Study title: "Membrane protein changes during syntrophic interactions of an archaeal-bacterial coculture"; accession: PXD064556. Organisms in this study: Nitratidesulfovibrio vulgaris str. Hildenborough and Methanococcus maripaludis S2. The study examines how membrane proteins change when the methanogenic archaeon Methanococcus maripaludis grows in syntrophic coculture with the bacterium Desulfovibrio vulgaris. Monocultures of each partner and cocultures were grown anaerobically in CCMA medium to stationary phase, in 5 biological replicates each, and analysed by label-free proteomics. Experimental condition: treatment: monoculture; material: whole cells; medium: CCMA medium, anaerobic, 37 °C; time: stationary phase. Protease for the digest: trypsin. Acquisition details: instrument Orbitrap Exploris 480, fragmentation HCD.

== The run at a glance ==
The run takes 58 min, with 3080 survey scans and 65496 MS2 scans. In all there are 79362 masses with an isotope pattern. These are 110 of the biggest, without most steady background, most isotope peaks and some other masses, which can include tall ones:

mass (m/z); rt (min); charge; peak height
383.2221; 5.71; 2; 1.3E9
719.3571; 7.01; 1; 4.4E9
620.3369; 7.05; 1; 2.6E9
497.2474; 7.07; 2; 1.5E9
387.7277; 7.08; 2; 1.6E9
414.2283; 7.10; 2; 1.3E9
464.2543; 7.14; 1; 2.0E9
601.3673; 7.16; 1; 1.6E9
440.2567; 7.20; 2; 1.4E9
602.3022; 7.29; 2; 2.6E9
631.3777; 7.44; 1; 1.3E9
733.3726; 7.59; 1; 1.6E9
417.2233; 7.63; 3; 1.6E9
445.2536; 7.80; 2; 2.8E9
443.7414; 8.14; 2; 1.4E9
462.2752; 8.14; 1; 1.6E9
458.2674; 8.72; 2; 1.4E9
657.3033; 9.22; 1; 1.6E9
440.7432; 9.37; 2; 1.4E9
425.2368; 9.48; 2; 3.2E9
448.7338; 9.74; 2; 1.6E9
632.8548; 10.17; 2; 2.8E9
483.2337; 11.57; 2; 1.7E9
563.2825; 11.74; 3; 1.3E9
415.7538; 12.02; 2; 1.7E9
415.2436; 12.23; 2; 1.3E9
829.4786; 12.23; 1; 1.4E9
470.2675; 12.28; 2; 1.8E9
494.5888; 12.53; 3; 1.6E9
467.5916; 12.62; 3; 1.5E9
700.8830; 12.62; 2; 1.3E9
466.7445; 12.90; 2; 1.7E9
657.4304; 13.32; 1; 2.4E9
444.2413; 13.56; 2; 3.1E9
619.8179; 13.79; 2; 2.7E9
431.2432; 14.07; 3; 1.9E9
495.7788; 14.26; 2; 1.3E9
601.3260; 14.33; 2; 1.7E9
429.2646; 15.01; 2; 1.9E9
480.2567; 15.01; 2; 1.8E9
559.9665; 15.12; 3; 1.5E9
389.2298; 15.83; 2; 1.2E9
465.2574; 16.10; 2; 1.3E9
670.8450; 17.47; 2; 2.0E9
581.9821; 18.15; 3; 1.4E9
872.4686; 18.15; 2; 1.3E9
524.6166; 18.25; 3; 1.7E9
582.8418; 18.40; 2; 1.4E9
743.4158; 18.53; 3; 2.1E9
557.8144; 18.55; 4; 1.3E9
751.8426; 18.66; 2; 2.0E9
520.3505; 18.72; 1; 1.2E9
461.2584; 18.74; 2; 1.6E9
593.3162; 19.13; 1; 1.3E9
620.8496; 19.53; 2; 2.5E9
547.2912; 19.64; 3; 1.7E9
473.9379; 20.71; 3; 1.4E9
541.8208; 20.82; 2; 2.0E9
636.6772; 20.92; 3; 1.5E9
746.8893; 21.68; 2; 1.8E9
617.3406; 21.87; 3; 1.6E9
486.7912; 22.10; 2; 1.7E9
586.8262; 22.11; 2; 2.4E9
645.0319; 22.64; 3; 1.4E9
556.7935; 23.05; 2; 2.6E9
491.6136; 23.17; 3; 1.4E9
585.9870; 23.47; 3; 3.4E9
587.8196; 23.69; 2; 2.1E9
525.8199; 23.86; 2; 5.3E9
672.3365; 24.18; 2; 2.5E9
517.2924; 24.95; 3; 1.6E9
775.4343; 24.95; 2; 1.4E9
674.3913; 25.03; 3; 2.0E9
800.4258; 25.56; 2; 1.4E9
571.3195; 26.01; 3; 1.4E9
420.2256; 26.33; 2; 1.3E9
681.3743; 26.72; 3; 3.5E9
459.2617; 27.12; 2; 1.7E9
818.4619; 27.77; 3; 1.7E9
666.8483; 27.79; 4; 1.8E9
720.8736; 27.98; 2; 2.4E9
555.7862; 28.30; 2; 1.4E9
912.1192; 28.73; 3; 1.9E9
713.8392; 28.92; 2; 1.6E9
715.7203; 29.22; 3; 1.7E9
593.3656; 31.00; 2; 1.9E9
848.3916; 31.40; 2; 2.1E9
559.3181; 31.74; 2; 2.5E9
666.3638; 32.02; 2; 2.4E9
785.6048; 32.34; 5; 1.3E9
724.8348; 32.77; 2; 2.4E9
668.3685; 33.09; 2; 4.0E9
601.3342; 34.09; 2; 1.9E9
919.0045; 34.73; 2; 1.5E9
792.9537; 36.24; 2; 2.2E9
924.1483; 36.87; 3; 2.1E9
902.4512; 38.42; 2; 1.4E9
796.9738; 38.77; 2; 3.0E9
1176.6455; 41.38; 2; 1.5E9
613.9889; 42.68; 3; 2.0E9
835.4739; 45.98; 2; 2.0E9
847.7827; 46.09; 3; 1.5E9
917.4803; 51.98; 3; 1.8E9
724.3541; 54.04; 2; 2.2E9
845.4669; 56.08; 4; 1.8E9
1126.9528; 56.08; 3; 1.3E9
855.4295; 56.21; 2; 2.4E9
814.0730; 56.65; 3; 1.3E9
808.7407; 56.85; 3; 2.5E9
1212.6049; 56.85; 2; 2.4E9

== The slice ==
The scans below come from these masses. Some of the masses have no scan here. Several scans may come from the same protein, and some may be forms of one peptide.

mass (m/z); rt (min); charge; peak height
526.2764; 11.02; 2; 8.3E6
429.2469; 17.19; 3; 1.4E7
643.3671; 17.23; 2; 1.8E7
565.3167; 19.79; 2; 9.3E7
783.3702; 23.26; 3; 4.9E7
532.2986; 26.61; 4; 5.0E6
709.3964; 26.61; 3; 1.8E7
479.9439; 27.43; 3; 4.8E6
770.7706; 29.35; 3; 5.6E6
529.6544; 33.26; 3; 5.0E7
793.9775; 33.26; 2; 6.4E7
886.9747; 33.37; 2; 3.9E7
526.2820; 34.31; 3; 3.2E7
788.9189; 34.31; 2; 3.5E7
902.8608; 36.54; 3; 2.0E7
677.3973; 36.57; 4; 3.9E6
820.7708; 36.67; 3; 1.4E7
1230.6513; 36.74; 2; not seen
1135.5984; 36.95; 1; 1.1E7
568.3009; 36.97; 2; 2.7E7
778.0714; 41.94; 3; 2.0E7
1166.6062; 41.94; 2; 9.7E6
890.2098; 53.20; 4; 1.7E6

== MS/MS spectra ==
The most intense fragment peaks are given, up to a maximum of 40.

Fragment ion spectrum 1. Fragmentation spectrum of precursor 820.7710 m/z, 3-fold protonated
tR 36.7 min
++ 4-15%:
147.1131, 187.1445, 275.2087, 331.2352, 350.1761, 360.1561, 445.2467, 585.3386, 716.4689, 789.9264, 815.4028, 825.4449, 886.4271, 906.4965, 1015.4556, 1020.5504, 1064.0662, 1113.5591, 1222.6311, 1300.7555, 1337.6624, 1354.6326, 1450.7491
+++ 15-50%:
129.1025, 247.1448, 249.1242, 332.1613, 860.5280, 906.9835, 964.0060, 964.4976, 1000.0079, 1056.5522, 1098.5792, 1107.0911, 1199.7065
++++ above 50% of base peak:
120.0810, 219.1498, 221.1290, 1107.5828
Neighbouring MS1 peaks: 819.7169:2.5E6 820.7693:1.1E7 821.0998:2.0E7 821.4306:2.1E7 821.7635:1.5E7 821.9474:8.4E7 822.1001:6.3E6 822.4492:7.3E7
Potential peptides:
  FVSSLDAMTAHTPEIPFDLIKK (90%)
Labelled peaks: [(147.1131, "y1"), (275.2087, "y2"), (860.5280, "y7"), (1199.7065, "y10"), (1300.7555, "y11"), (906.4965, "y16++"), (964.0060, "y17++"), (1020.5504, "y18++"), (1064.0662, "y19++"), (1107.5828, "y20++"), (247.1448, "b2"), (129.1025, "y1-H2O"), (1098.5792, "y20-H2O++"), (219.1498, "a2"), (360.1561, "internal PFD"), (120.0810, "imm. F")]
Probable co-eluting peptide: TFTIADYAKLDFDEDSGKIALK (3+, m/z 821.09): b2 249.1242, y3 331.2352, y7 716.4689, y11 1222.6311, y12 1337.6624, y13 1450.7491

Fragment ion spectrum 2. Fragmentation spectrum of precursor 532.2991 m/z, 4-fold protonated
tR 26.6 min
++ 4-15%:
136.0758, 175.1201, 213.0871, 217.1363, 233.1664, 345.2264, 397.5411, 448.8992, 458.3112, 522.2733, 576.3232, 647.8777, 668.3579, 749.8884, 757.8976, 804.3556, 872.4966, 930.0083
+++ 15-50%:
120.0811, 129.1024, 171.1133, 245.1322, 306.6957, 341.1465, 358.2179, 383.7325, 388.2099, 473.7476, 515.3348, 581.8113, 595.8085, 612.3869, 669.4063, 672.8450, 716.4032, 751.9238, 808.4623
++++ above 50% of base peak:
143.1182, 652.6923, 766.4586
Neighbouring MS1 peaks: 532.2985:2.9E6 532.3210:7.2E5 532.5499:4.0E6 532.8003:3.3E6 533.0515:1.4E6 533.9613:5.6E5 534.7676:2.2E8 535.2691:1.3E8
Potential peptides:
  GLPDQIAHRQPFPGPGLAVR (99%)
Labelled peaks: [(175.1201, "y1"), (345.2264, "y3"), (458.3112, "y4"), (515.3348, "y5"), (612.3869, "y6"), (306.6957, "y6++"), (669.4063, "y7"), (766.4586, "y8"), (383.7325, "y8++"), (647.8777, "y12++"), (716.4032, "y13++"), (751.9238, "y14++"), (808.4623, "y15++"), (872.4966, "y16++"), (930.0083, "y17++"), (652.6923, "y18+++"), (171.1133, "b2"), (757.8976, "b14++"), (143.1182, "a2"), (213.0871, "internal PD"), (341.1465, "internal PDQ"), (120.0811, "imm. F")]

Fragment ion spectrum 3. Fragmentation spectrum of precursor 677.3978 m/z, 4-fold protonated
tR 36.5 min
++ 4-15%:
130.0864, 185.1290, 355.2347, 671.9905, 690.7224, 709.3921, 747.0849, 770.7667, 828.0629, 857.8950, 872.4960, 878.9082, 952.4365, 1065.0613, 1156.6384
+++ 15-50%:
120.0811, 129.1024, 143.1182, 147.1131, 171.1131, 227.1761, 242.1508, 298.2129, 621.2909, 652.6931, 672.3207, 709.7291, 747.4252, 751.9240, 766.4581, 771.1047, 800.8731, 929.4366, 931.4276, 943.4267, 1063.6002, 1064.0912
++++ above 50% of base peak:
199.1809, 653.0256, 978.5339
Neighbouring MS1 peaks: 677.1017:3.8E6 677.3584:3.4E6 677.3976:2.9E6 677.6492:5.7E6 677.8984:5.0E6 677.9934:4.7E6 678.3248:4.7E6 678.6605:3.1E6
Relative to scan 2, this peptide measures about 580.39 Da heavier. Shared peaks include that scan's y8, y14++, y16++ and y18+++.
Potential peptides:
  LLAVALGLPDQIAHRQPFPGPGLAVR (90%)
Labelled peaks: [(766.4581, "y8"), (751.9240, "y14++"), (872.4960, "y16++"), (978.5339, "y18++"), (652.6931, "y18+++"), (1063.6002, "y20++"), (709.3921, "y20+++"), (747.0849, "y21+++"), (770.7667, "y22+++"), (227.1761, "b2"), (298.2129, "b3"), (199.1809, "a2"), (143.1182, "internal AV-CO"), (171.1131, "internal AV"), (185.1290, "internal LA"), (242.1508, "internal QI"), (355.2347, "internal LAVA"), (120.0811, "imm. F"), (653.0256, "y18+++ iso1"), (709.7291, "y20+++ iso1"), (747.4252, "y21+++ iso1"), (771.1047, "y22+++ iso1")]

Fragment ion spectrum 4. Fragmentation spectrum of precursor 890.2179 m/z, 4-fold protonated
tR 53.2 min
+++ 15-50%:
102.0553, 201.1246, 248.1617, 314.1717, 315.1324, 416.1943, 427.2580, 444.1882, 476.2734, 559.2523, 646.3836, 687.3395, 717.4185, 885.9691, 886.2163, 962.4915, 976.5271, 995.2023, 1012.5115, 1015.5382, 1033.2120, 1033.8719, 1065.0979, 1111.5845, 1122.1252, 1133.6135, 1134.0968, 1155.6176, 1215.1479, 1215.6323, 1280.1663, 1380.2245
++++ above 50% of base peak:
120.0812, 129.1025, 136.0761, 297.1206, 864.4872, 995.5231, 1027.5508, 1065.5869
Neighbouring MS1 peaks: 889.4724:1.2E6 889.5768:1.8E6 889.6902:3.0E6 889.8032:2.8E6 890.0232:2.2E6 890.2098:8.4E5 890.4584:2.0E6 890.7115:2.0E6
Potential peptides:
  EANFIVSEEIEKTELKNELWQYFAAVLDTK (90%)
Labelled peaks: [(248.1617, "y2"), (476.2734, "y4"), (646.3836, "y6"), (717.4185, "y7"), (864.4872, "y8"), (1027.5508, "y9"), (1155.6176, "y10"), (315.1324, "b3"), (129.1025, "y1-H2O"), (297.1206, "b3-H2O"), (444.1882, "b4-H2O"), (102.0553, "a1"), (120.0812, "imm. F"), (136.0761, "imm. Y")]

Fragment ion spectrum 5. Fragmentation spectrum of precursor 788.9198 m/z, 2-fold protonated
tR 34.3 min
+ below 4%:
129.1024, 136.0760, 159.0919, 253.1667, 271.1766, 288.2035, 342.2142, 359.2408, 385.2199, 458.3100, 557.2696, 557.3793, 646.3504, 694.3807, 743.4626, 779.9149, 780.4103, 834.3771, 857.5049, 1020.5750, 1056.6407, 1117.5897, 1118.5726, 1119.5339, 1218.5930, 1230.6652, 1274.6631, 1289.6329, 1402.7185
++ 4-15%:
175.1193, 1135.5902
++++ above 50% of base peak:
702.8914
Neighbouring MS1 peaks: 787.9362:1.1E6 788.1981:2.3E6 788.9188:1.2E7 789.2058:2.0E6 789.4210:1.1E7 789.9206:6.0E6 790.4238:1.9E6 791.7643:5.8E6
Potential peptides:
  GDIRDYNWVVALR (99%)
Labelled peaks: [(175.1193, "y1"), (288.2035, "y2"), (359.2408, "y3"), (458.3100, "y4"), (557.3793, "y5"), (743.4626, "y6"), (857.5049, "y7"), (1020.5750, "y8"), (1135.5902, "y9"), (646.3504, "y10++"), (702.8914, "y11++"), (557.2696, "b5"), (834.3771, "b7"), (1119.5339, "b9"), (1218.5930, "b10"), (1289.6329, "b11"), (1402.7185, "b12"), (271.1766, "y2-NH3"), (342.2142, "y3-NH3"), (1117.5897, "y9-H2O"), (1118.5726, "y9-NH3"), (1274.6631, "y10-NH3"), (694.3807, "y11-NH3++"), (779.9149, "precursor-H2O++"), (780.4103, "precursor-NH3++"), (385.2199, "internal DIR"), (136.0760, "imm. Y"), (159.0919, "imm. W")]

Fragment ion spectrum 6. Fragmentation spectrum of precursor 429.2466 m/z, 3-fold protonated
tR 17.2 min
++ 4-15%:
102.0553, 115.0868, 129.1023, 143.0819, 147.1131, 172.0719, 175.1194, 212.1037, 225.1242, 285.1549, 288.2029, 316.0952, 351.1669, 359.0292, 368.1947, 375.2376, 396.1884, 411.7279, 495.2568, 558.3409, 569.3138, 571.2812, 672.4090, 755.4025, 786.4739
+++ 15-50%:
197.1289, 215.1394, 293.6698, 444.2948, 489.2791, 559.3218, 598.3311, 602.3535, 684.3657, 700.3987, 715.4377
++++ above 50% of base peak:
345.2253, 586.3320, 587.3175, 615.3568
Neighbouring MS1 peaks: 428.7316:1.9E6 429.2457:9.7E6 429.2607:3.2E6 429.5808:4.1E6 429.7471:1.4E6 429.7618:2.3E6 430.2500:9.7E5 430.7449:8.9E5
Potential peptides:
  RITSEIPNVTR (99%)
Labelled peaks: [(175.1194, "y1"), (375.2376, "y3"), (489.2791, "y4"), (586.3320, "y5"), (293.6698, "y5++"), (587.3175, "b5"), (700.3987, "b6"), (285.1549, "b5-H2O++"), (559.3218, "a5"), (672.4090, "a6"), (102.0553, "imm. E")]

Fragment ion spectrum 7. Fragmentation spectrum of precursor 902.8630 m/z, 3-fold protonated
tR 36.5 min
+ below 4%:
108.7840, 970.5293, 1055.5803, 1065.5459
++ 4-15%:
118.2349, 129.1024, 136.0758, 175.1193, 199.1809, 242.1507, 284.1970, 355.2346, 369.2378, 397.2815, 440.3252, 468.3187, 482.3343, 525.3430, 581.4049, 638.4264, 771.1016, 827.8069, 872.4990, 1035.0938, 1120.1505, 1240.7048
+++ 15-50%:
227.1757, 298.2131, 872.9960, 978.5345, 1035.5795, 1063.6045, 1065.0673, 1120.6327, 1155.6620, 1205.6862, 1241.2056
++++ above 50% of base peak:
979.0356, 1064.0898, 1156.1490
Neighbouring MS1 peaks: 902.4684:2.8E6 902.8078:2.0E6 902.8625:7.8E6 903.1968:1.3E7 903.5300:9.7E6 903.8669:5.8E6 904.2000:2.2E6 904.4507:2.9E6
Same neutral mass as scan 3, at another charge and at about the same time. Recurring here: scan 3's b2, b3, y16++, y18++ and y20++.
Potential peptides:
  LLAVALGLPDQIAHRQPFPGPGLAVR (90%)
Labelled peaks: [(175.1193, "y1"), (872.4990, "y16++"), (978.5345, "y18++"), (1035.0938, "y19++"), (1063.6045, "y20++"), (1155.6620, "y22++"), (1240.7048, "y24++"), (227.1757, "b2"), (298.2131, "b3"), (397.2815, "b4"), (468.3187, "b5"), (581.4049, "b6"), (638.4264, "b7"), (199.1809, "a2"), (440.3252, "a5"), (242.1507, "internal AVA"), (284.1970, "internal LAV"), (355.2346, "internal LAVA"), (872.9960, "y16++ iso1")]

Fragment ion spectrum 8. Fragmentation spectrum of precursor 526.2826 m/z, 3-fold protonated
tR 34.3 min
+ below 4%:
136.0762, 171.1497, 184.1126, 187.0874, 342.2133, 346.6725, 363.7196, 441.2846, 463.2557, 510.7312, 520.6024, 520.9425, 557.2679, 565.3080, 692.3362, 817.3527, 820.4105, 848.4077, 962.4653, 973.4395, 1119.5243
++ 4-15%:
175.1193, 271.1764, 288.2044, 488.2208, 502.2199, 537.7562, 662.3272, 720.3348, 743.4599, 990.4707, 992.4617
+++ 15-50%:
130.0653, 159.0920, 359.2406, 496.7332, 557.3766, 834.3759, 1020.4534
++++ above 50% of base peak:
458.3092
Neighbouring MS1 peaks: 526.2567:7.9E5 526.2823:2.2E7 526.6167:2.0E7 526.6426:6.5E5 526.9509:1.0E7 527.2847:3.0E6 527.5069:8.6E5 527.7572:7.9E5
Same neutral mass as scan 5, in a different charge state and at about the same time. Shared peaks include scan 5's b7, b9, y1, y2, y3, y4, y5 and y6.
Potential peptides:
  GDIRDYNWVVALR (99%)
Labelled peaks: [(175.1193, "y1"), (288.2044, "y2"), (359.2406, "y3"), (458.3092, "y4"), (557.3766, "y5"), (743.4599, "y6"), (557.2679, "b5"), (720.3348, "b6"), (834.3759, "b7"), (1020.4534, "b8"), (510.7312, "b8++"), (1119.5243, "b9"), (271.1764, "y2-NH3"), (342.2133, "y3-NH3"), (441.2846, "y4-NH3"), (363.7196, "y6-NH3++"), (817.3527, "b7-NH3"), (502.2199, "b8-NH3++"), (692.3362, "a6"), (992.4617, "a8"), (520.6024, "precursor-NH3+++"), (136.0762, "imm. Y"), (159.0920, "imm. W")]

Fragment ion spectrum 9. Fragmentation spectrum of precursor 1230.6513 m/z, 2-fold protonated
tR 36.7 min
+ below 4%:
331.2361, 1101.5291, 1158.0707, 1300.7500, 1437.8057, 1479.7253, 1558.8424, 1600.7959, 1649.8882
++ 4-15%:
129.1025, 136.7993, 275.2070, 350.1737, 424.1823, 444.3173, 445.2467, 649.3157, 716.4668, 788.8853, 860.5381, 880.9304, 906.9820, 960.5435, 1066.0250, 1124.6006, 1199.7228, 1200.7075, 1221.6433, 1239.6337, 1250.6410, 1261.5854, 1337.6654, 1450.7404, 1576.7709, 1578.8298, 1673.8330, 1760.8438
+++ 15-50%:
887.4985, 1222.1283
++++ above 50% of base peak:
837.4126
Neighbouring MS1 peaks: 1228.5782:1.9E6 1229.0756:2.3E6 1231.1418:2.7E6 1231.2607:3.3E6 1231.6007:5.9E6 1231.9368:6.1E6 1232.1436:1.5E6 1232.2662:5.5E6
Same neutral mass as scan 1, at another charge and at about the same time. Shared peaks include that scan's y2, y7 and y11.
Potential peptides:
  FVSSLDAMTAHTPEIPFDLIKK (90%)
Labelled peaks: [(275.2070, "y2"), (860.5381, "y7"), (1300.7500, "y11"), (1437.8057, "y12"), (649.3157, "b6"), (1261.5854, "b12"), (129.1025, "y1-H2O"), (1221.6433, "precursor-H2O++"), (1222.1283, "precursor-NH3++")]
Probable co-eluting peptide: TFTIADYAKLDFDEDSGKIALK (2+, m/z 1231.13): y3 331.2361, y4 444.3173, y7 716.4668, b10 1124.6006, y13 1450.7404, y14 1578.8298

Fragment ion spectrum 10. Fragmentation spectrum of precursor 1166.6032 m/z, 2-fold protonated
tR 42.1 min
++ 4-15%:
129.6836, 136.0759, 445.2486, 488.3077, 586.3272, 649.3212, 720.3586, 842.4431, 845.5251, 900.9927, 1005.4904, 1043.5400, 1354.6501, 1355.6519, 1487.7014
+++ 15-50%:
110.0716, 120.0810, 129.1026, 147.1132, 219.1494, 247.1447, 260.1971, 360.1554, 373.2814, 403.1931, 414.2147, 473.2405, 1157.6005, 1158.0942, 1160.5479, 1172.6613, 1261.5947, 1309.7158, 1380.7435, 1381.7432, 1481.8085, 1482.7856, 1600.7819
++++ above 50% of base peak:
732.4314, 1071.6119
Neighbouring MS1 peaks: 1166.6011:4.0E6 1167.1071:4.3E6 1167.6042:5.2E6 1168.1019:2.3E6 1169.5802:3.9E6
Compared with scan 9, the neutral mass is about 128.10 Da lighter. Shared peaks include scan 9's b6 and b12. Shifted by that mass: that scan's y2 to 147.1132 (y1 here), y7 to 732.4314 (y6 here), y11 to 1172.6613 (y10 here), y12 to 1309.7158 (y11 here).
Potential peptides:
  FVSSLDAMTAHTPEIPFDLIK (99%)
Labelled peaks: [(147.1132, "y1"), (260.1971, "y2"), (373.2814, "y3"), (488.3077, "y4"), (732.4314, "y6"), (845.5251, "y7"), (1071.6119, "y9"), (1172.6613, "y10"), (1309.7158, "y11"), (1380.7435, "y12"), (1481.8085, "y13"), (842.4431, "y15++"), (1043.5400, "y19++"), (247.1447, "b2"), (649.3212, "b6"), (720.3586, "b7"), (1160.5479, "b11"), (1261.5947, "b12"), (1487.7014, "b14"), (1600.7819, "b15"), (129.1026, "y1-H2O"), (403.1931, "b4-H2O"), (219.1494, "a2"), (1157.6005, "precursor-H2O++"), (1158.0942, "precursor-NH3++"), (360.1554, "internal PFD"), (473.2405, "internal IPFD"), (586.3272, "internal PFDLI"), (110.0716, "imm. H"), (120.0810, "imm. F"), (1381.7432, "y12 iso1")]

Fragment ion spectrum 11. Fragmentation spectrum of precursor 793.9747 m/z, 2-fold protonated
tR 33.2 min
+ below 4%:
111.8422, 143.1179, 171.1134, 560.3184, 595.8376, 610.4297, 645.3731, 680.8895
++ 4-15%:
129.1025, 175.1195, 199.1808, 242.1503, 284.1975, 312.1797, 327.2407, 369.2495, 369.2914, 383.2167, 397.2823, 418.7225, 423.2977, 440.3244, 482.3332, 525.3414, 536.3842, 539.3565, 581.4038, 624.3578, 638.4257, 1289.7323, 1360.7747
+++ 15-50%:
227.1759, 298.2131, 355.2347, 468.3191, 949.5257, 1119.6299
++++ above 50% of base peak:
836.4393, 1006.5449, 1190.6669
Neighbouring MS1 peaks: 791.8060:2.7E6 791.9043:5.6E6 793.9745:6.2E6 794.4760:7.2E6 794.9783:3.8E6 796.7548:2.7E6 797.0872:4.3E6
Relative to scan 3, this peptide measures about 1119.63 Da lighter. The peaks in common include scan 3's b2 and b3. Shifted by that mass, divided by the ion's charge: scan 3's y18++ to 418.7225 (y7++ here).
Potential peptides:
  LLAVALGLPDQIAHR (99%)
Labelled peaks: [(175.1195, "y1"), (312.1797, "y2"), (383.2167, "y3"), (624.3578, "y5"), (836.4393, "y7"), (418.7225, "y7++"), (949.5257, "y8"), (1006.5449, "y9"), (1119.6299, "y10"), (560.3184, "y10++"), (1190.6669, "y11"), (595.8376, "y11++"), (1289.7323, "y12"), (645.3731, "y12++"), (1360.7747, "y13"), (680.8895, "y13++"), (227.1759, "b2"), (298.2131, "b3"), (397.2823, "b4"), (468.3191, "b5"), (581.4038, "b6"), (638.4257, "b7"), (199.1808, "a2"), (440.3244, "a5"), (610.4297, "a7"), (143.1179, "internal AV-CO"), (171.1134, "internal AV"), (242.1503, "internal QI"), (284.1975, "internal LAV"), (355.2347, "internal LAVA")]

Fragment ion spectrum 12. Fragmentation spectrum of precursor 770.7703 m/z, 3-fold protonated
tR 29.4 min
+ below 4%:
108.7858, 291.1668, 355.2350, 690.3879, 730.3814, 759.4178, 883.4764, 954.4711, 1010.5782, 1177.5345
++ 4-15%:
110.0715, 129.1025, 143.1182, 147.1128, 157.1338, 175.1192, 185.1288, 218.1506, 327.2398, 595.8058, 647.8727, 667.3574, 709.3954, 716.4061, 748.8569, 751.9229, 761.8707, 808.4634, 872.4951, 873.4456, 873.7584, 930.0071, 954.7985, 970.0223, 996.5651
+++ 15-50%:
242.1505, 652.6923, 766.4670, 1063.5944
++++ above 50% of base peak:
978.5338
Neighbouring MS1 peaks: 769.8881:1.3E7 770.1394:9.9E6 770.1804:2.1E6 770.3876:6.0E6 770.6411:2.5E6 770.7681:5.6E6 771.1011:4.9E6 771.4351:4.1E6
Relative to scan 2, the neutral mass is about 184.12 Da heavier. The peaks in common include scan 2's y1, y12++, y13++, y14++, y16++ and y17++. Shifted by that mass: that scan's b2 to 355.2350 (b4 here).
Potential peptides:
  ALGLPDQIAHRQPFPGPGLAVR (99%)
Labelled peaks: [(175.1192, "y1"), (1010.5782, "y10"), (647.8727, "y12++"), (716.4061, "y13++"), (751.9229, "y14++"), (872.4951, "y16++"), (930.0071, "y17++"), (978.5338, "y18++"), (1063.5944, "y20++"), (709.3954, "y20+++"), (185.1288, "b2"), (242.1505, "b3"), (355.2350, "b4"), (808.4634, "b8"), (970.0223, "y18-NH3++"), (690.3879, "b13-H2O++"), (157.1338, "a2"), (327.2398, "a4"), (110.0715, "imm. H")]

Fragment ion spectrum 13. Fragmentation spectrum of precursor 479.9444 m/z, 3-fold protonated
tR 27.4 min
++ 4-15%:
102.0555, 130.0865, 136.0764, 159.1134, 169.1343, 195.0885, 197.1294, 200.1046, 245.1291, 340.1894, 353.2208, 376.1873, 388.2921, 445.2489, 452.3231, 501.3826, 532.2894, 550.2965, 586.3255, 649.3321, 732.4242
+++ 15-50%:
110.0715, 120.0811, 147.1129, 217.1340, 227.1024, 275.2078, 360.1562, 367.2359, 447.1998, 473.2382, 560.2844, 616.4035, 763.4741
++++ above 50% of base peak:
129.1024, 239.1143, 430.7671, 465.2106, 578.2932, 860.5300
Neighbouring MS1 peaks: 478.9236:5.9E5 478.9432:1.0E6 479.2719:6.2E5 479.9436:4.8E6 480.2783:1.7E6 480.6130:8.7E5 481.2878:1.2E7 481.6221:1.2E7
Compared with scan 9, the neutral mass is about 1022.48 Da lighter. Shared peaks include scan 9's y2 and y7. Shifted by that mass: scan 9's b12 to 239.1143 (b2 here).
Potential peptides:
  HTPEIPFDLIKK (99%)
Labelled peaks: [(147.1129, "y1"), (275.2078, "y2"), (388.2921, "y3"), (501.3826, "y4"), (616.4035, "y5"), (763.4741, "y6"), (860.5300, "y7"), (430.7671, "y7++"), (239.1143, "b2"), (465.2106, "b4"), (578.2932, "b5"), (129.1024, "y1-H2O"), (130.0865, "y1-NH3"), (447.1998, "b4-H2O"), (560.2844, "b5-H2O"), (550.2965, "a5"), (217.1340, "internal PF-CO"), (227.1024, "internal PE"), (245.1291, "internal PF"), (340.1894, "internal PEI"), (360.1562, "internal PFD"), (376.1873, "internal FDL"), (473.2382, "internal IPFD"), (586.3255, "internal PFDLI"), (102.0555, "imm. E"), (110.0715, "imm. H"), (120.0811, "imm. F")]

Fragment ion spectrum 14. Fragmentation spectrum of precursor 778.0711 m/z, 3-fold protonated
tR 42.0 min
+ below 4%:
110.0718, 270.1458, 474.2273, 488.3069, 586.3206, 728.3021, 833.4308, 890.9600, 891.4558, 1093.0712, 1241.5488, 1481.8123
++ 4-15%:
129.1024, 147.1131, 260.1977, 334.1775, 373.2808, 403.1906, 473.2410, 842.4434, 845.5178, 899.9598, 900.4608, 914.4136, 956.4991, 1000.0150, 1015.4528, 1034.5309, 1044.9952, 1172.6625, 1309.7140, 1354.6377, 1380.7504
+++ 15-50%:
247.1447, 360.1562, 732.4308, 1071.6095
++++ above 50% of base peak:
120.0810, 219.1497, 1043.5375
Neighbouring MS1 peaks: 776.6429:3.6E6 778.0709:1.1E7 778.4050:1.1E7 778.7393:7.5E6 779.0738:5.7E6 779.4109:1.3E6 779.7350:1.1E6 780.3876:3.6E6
Same neutral mass as scan 10, in a different charge state and at about the same time. Recurring here: scan 10's y7, y9, y10, y11, y12, y13, y15++ and y19++.
Potential peptides:
  FVSSLDAMTAHTPEIPFDLIK (99%)
Labelled peaks: [(147.1131, "y1"), (260.1977, "y2"), (373.2808, "y3"), (488.3069, "y4"), (732.4308, "y6"), (845.5178, "y7"), (1071.6095, "y9"), (1172.6625, "y10"), (1309.7140, "y11"), (1380.7504, "y12"), (1481.8123, "y13"), (842.4434, "y15++"), (899.9598, "y16++"), (956.4991, "y17++"), (1000.0150, "y18++"), (1043.5375, "y19++"), (1093.0712, "y20++"), (247.1447, "b2"), (334.1775, "b3"), (129.1024, "y1-H2O"), (833.4308, "y15-H2O++"), (890.9600, "y16-H2O++"), (891.4558, "y16-NH3++"), (1034.5309, "y19-H2O++"), (219.1497, "a2"), (360.1562, "internal PFD"), (473.2410, "internal IPFD"), (586.3206, "internal PFDLI"), (110.0718, "imm. H"), (120.0810, "imm. F"), (900.4608, "y16++ iso1")]

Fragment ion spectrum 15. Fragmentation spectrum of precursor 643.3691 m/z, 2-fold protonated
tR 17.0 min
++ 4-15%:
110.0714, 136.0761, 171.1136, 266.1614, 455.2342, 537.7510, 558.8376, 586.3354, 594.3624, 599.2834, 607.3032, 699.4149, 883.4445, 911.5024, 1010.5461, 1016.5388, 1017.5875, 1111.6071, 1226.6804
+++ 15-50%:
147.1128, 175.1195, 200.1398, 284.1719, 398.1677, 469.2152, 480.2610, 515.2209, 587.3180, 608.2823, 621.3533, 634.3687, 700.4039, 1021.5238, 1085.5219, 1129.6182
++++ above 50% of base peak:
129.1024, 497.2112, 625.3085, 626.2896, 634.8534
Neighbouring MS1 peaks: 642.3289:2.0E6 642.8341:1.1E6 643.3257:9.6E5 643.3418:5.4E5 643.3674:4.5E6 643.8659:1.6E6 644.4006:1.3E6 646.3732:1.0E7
The same neutral mass as scan 6, at another charge and at about the same time. The peaks in common include scan 6's b5, b6, y1 and y5.
Potential peptides:
  RITSEIPNVTR (99%)
Labelled peaks: [(175.1195, "y1"), (586.3354, "y5"), (699.4149, "y6"), (1016.5388, "y9"), (1129.6182, "y10"), (587.3180, "b5"), (700.4039, "b6"), (911.5024, "b8"), (1010.5461, "b9"), (1111.6071, "b10"), (634.3687, "precursor-H2O++"), (634.8534, "precursor-NH3++")]

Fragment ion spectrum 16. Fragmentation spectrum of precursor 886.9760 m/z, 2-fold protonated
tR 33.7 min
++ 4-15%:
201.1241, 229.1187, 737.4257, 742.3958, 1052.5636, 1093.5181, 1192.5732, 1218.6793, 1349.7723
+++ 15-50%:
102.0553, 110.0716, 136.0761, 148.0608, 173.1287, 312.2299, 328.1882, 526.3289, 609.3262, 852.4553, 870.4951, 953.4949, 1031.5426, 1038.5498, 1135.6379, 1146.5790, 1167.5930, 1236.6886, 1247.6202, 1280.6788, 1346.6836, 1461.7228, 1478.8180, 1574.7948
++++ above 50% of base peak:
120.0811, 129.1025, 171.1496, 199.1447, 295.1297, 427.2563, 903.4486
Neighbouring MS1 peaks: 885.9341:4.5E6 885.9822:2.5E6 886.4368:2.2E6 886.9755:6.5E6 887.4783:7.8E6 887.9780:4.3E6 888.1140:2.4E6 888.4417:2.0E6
Potential peptides:
  VVLDVTDKPPATIEFE (99%)
Labelled peaks: [(148.0608, "y1"), (295.1297, "y2"), (903.4486, "y8"), (1031.5426, "y9"), (1146.5790, "y10"), (1247.6202, "y11"), (1346.6836, "y12"), (1461.7228, "y13"), (1574.7948, "y14"), (199.1447, "b2"), (312.2299, "b3"), (427.2563, "b4"), (526.3289, "b5"), (742.3958, "b7"), (870.4951, "b8"), (1135.6379, "b11"), (1236.6886, "b12"), (1349.7723, "b13"), (1478.8180, "b14"), (1218.6793, "b12-H2O"), (171.1496, "a2"), (173.1287, "internal VT-CO"), (201.1241, "internal VT"), (229.1187, "internal LD"), (328.1882, "internal VLD"), (609.3262, "internal PPATIE"), (102.0553, "imm. E"), (120.0811, "imm. F")]

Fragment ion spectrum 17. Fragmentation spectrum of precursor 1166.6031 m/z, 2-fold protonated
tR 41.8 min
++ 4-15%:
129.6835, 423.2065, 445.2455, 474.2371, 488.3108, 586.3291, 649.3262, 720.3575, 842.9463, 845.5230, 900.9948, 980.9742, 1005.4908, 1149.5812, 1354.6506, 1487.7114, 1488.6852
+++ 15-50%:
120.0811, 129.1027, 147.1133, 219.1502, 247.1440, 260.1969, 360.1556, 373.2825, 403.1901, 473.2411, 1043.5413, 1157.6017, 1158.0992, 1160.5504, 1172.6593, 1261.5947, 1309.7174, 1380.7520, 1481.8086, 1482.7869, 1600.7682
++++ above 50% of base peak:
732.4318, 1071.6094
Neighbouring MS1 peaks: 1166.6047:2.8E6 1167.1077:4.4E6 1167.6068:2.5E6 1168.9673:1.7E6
The same neutral mass as scan 14, in a different charge state and at about the same time. Recurring here: that scan's y6, y7, y9, y10, y11, y12, y13 and y19++.
Potential peptides:
  FVSSLDAMTAHTPEIPFDLIK (99%)
Labelled peaks: [(147.1133, "y1"), (260.1969, "y2"), (373.2825, "y3"), (488.3108, "y4"), (732.4318, "y6"), (845.5230, "y7"), (1071.6094, "y9"), (1172.6593, "y10"), (1309.7174, "y11"), (1380.7520, "y12"), (1481.8086, "y13"), (1043.5413, "y19++"), (247.1440, "b2"), (649.3262, "b6"), (720.3575, "b7"), (1160.5504, "b11"), (1261.5947, "b12"), (1487.7114, "b14"), (1600.7682, "b15"), (129.1027, "y1-H2O"), (1005.4908, "b10-H2O"), (219.1502, "a2"), (1157.6017, "precursor-H2O++"), (1158.0992, "precursor-NH3++"), (360.1556, "internal PFD"), (473.2411, "internal IPFD"), (586.3291, "internal PFDLI"), (120.0811, "imm. F")]

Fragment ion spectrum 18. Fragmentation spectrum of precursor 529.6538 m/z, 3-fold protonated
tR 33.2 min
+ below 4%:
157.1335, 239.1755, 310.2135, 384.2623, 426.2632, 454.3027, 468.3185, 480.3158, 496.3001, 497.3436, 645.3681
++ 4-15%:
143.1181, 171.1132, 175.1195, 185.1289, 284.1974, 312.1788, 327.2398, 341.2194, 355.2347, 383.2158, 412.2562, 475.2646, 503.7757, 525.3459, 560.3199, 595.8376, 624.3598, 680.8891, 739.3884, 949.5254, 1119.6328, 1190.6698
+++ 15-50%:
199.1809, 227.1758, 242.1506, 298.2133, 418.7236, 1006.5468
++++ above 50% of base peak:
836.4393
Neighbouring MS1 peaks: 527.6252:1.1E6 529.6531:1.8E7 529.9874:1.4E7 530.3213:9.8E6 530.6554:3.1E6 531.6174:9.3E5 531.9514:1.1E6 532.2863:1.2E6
Same neutral mass as scan 11, at another charge and at about the same time. Recurring here: that scan's y8, y9, y10, y10++, y11, y11++, y12++ and y13++.
Potential peptides:
  LLAVALGLPDQIAHR (99%)
Labelled peaks: [(175.1195, "y1"), (312.1788, "y2"), (383.2158, "y3"), (496.3001, "y4"), (624.3598, "y5"), (739.3884, "y6"), (836.4393, "y7"), (418.7236, "y7++"), (949.5254, "y8"), (475.2646, "y8++"), (1006.5468, "y9"), (503.7757, "y9++"), (1119.6328, "y10"), (560.3199, "y10++"), (1190.6698, "y11"), (595.8376, "y11++"), (645.3681, "y12++"), (680.8891, "y13++"), (227.1758, "b2"), (298.2133, "b3"), (468.3185, "b5"), (199.1809, "a2"), (143.1181, "internal AV-CO"), (157.1335, "internal LA-CO"), (171.1132, "internal AV"), (185.1289, "internal LA"), (242.1506, "internal QI"), (284.1974, "internal LAV"), (341.2194, "internal VALG"), (355.2347, "internal LAVA")]

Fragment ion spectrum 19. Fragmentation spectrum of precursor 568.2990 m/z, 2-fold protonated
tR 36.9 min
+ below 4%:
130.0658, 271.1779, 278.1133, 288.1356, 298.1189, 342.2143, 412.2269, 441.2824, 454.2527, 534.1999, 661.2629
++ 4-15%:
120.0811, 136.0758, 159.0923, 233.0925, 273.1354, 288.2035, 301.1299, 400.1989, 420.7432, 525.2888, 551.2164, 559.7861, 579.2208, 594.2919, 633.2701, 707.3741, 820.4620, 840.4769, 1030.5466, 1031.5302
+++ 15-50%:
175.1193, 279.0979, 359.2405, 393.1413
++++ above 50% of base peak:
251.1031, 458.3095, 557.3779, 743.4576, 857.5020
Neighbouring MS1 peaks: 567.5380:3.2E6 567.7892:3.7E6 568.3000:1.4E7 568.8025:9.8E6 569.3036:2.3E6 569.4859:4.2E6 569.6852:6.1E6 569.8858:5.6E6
Relative to scan 5, the neutral mass is about 441.24 Da lighter. The peaks in common include scan 5's y1, y2, y3, y4, y5, y6 and y7. Moved by the same mass: scan 5's b7 to 393.1413 (b3 here).
Potential peptides:
  DYNWVVALR (99%)
Labelled peaks: [(175.1193, "y1"), (288.2035, "y2"), (359.2405, "y3"), (458.3095, "y4"), (557.3779, "y5"), (743.4576, "y6"), (857.5020, "y7"), (279.0979, "b2"), (393.1413, "b3"), (579.2208, "b4"), (271.1779, "y2-NH3"), (342.2143, "y3-NH3"), (441.2824, "y4-NH3"), (840.4769, "y7-NH3"), (420.7432, "y7-NH3++"), (661.2629, "b5-NH3"), (251.1031, "a2"), (559.7861, "precursor-NH3++"), (273.1354, "internal NW-CO"), (278.1133, "internal YN"), (301.1299, "internal NW"), (400.1989, "internal NWV"), (136.0758, "imm. Y"), (159.0923, "imm. W")]

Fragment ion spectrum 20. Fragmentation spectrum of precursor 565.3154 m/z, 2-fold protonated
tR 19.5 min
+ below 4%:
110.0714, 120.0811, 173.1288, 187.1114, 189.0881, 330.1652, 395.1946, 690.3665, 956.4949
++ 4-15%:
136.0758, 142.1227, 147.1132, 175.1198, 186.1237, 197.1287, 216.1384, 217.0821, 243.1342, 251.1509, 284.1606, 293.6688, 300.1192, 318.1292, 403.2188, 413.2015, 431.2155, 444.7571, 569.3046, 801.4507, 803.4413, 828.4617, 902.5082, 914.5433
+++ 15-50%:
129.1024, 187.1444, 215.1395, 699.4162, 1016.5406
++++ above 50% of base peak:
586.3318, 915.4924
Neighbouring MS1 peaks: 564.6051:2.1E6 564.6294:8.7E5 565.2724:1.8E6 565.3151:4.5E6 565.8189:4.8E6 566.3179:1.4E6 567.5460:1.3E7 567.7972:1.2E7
Relative to scan 6, this peptide measures about 156.10 Da lighter. The peaks in common include scan 6's y1, y5 and y5++. Moved by the same mass: scan 6's b5 to 431.2155 (b4 here).
Potential peptides:
  ITSEIPNVTR (99%)
Labelled peaks: [(175.1198, "y1"), (586.3318, "y5"), (293.6688, "y5++"), (699.4162, "y6"), (828.4617, "y7"), (915.4924, "y8"), (1016.5406, "y9"), (215.1395, "b2"), (431.2155, "b4"), (569.3046, "y5-NH3"), (197.1287, "b2-H2O"), (284.1606, "b3-H2O"), (413.2015, "b4-H2O"), (187.1444, "a2"), (403.2188, "a4"), (189.0881, "internal TS"), (217.0821, "internal SE"), (243.1342, "internal EI"), (300.1192, "internal TSE-H2O"), (318.1292, "internal TSE"), (330.1652, "internal SEI")]

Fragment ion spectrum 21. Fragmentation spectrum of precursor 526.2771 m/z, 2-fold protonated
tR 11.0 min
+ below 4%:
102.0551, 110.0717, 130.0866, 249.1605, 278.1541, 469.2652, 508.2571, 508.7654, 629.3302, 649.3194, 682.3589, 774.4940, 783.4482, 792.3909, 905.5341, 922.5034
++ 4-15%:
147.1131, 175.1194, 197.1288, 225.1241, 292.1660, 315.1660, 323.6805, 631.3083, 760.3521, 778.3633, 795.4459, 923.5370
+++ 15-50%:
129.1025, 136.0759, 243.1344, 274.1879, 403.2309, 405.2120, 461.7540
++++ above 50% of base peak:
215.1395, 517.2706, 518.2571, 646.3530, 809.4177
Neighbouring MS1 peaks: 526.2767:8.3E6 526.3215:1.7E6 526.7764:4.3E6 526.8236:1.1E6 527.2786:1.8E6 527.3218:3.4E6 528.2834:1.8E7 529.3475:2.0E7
Potential peptides:
  ELYKDEVR (99%)
Labelled peaks: [(175.1194, "y1"), (274.1879, "y2"), (403.2309, "y3"), (518.2571, "y4"), (646.3530, "y5"), (323.6805, "y5++"), (809.4177, "y6"), (405.2120, "y6++"), (922.5034, "y7"), (461.7540, "y7++"), (243.1344, "b2"), (649.3194, "b5"), (778.3633, "b6"), (629.3302, "y5-NH3"), (315.1660, "y5-NH3++"), (792.3909, "y6-NH3"), (225.1241, "b2-H2O"), (631.3083, "b5-H2O"), (760.3521, "b6-H2O"), (102.0551, "a1"), (215.1395, "a2"), (517.2706, "precursor-H2O++"), (292.1660, "internal YK"), (136.0759, "imm. Y")]

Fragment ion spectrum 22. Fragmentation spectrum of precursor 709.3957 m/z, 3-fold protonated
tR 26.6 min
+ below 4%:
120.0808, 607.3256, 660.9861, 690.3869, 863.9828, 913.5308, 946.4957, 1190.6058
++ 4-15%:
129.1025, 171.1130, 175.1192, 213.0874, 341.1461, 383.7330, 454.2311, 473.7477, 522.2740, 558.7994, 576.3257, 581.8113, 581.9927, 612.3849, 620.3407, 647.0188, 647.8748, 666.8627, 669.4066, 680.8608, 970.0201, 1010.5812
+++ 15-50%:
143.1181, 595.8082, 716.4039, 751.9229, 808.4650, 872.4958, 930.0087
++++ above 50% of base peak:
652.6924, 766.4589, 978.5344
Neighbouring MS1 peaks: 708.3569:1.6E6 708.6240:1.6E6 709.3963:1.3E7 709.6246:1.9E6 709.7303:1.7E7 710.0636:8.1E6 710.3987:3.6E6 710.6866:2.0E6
Same neutral mass as scan 2, in a different charge state and at about the same time. Recurring here: scan 2's y8++, y12++, y13++, y14++, y15++, y16++, y17++ and y18+++.
Potential peptides:
  GLPDQIAHRQPFPGPGLAVR (99%)
Labelled peaks: [(175.1192, "y1"), (612.3849, "y6"), (669.4066, "y7"), (766.4589, "y8"), (383.7330, "y8++"), (913.5308, "y9"), (1010.5812, "y10"), (647.8748, "y12++"), (716.4039, "y13++"), (751.9229, "y14++"), (808.4650, "y15++"), (872.4958, "y16++"), (930.0087, "y17++"), (620.3407, "y17+++"), (978.5344, "y18++"), (652.6924, "y18+++"), (690.3869, "y19+++"), (171.1130, "b2"), (558.7994, "b10++"), (607.3256, "b11++"), (680.8608, "b12++"), (863.9828, "y16-NH3++"), (970.0201, "y18-NH3++"), (143.1181, "a2"), (213.0874, "internal PD"), (341.1461, "internal PDQ"), (454.2311, "internal LPDQ"), (120.0808, "imm. F")]

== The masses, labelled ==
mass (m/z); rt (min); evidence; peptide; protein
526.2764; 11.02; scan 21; ELYKDEVR; guaAB
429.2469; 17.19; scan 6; RITSEIPNVTR; guaAB
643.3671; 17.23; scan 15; RITSEIPNVTR; guaAB
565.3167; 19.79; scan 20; ITSEIPNVTR; guaAB
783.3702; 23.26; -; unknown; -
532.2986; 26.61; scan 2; GLPDQIAHRQPFPGPGLAVR; guaAB
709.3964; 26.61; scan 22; GLPDQIAHRQPFPGPGLAVR; guaAB
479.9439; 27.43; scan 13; HTPEIPFDLIKK; guaAB
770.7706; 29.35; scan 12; ALGLPDQIAHRQPFPGPGLAVR; guaAB
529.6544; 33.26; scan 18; LLAVALGLPDQIAHR; guaAB
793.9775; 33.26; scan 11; LLAVALGLPDQIAHR; guaAB
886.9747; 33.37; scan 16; VVLDVTDKPPATIEFE; guaAB
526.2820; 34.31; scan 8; GDIRDYNWVVALR; guaAB
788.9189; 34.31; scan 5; GDIRDYNWVVALR; guaAB
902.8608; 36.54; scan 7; LLAVALGLPDQIAHRQPFPGPGLAVR; guaAB
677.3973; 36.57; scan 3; LLAVALGLPDQIAHRQPFPGPGLAVR; guaAB
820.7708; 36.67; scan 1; FVSSLDAMTAHTPEIPFDLIKK; guaAB
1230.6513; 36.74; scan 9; FVSSLDAMTAHTPEIPFDLIKK; guaAB
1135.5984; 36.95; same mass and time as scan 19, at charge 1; DYNWVVALR; guaAB
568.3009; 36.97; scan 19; DYNWVVALR; guaAB
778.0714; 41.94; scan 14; FVSSLDAMTAHTPEIPFDLIK; guaAB
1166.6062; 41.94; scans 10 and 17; FVSSLDAMTAHTPEIPFDLIK; guaAB
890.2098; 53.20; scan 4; EANFIVSEEIEKTELKNELWQYFAAVLDTK; guaAB

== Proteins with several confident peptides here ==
- Scans 1, 2, 3, 4, 5, 6, 7, 8, 9, 10, 11, 12, 13, 14, 15, 16, 17, 18, 19, 20, 21 and 22: 14 peptides of GMP synthase [glutamine-hydrolyzing] subunit B (guaAB, Q6LYU3). These scans cover residues 163-196, 211-240, 246-280 and 284-310 of its 310 residues.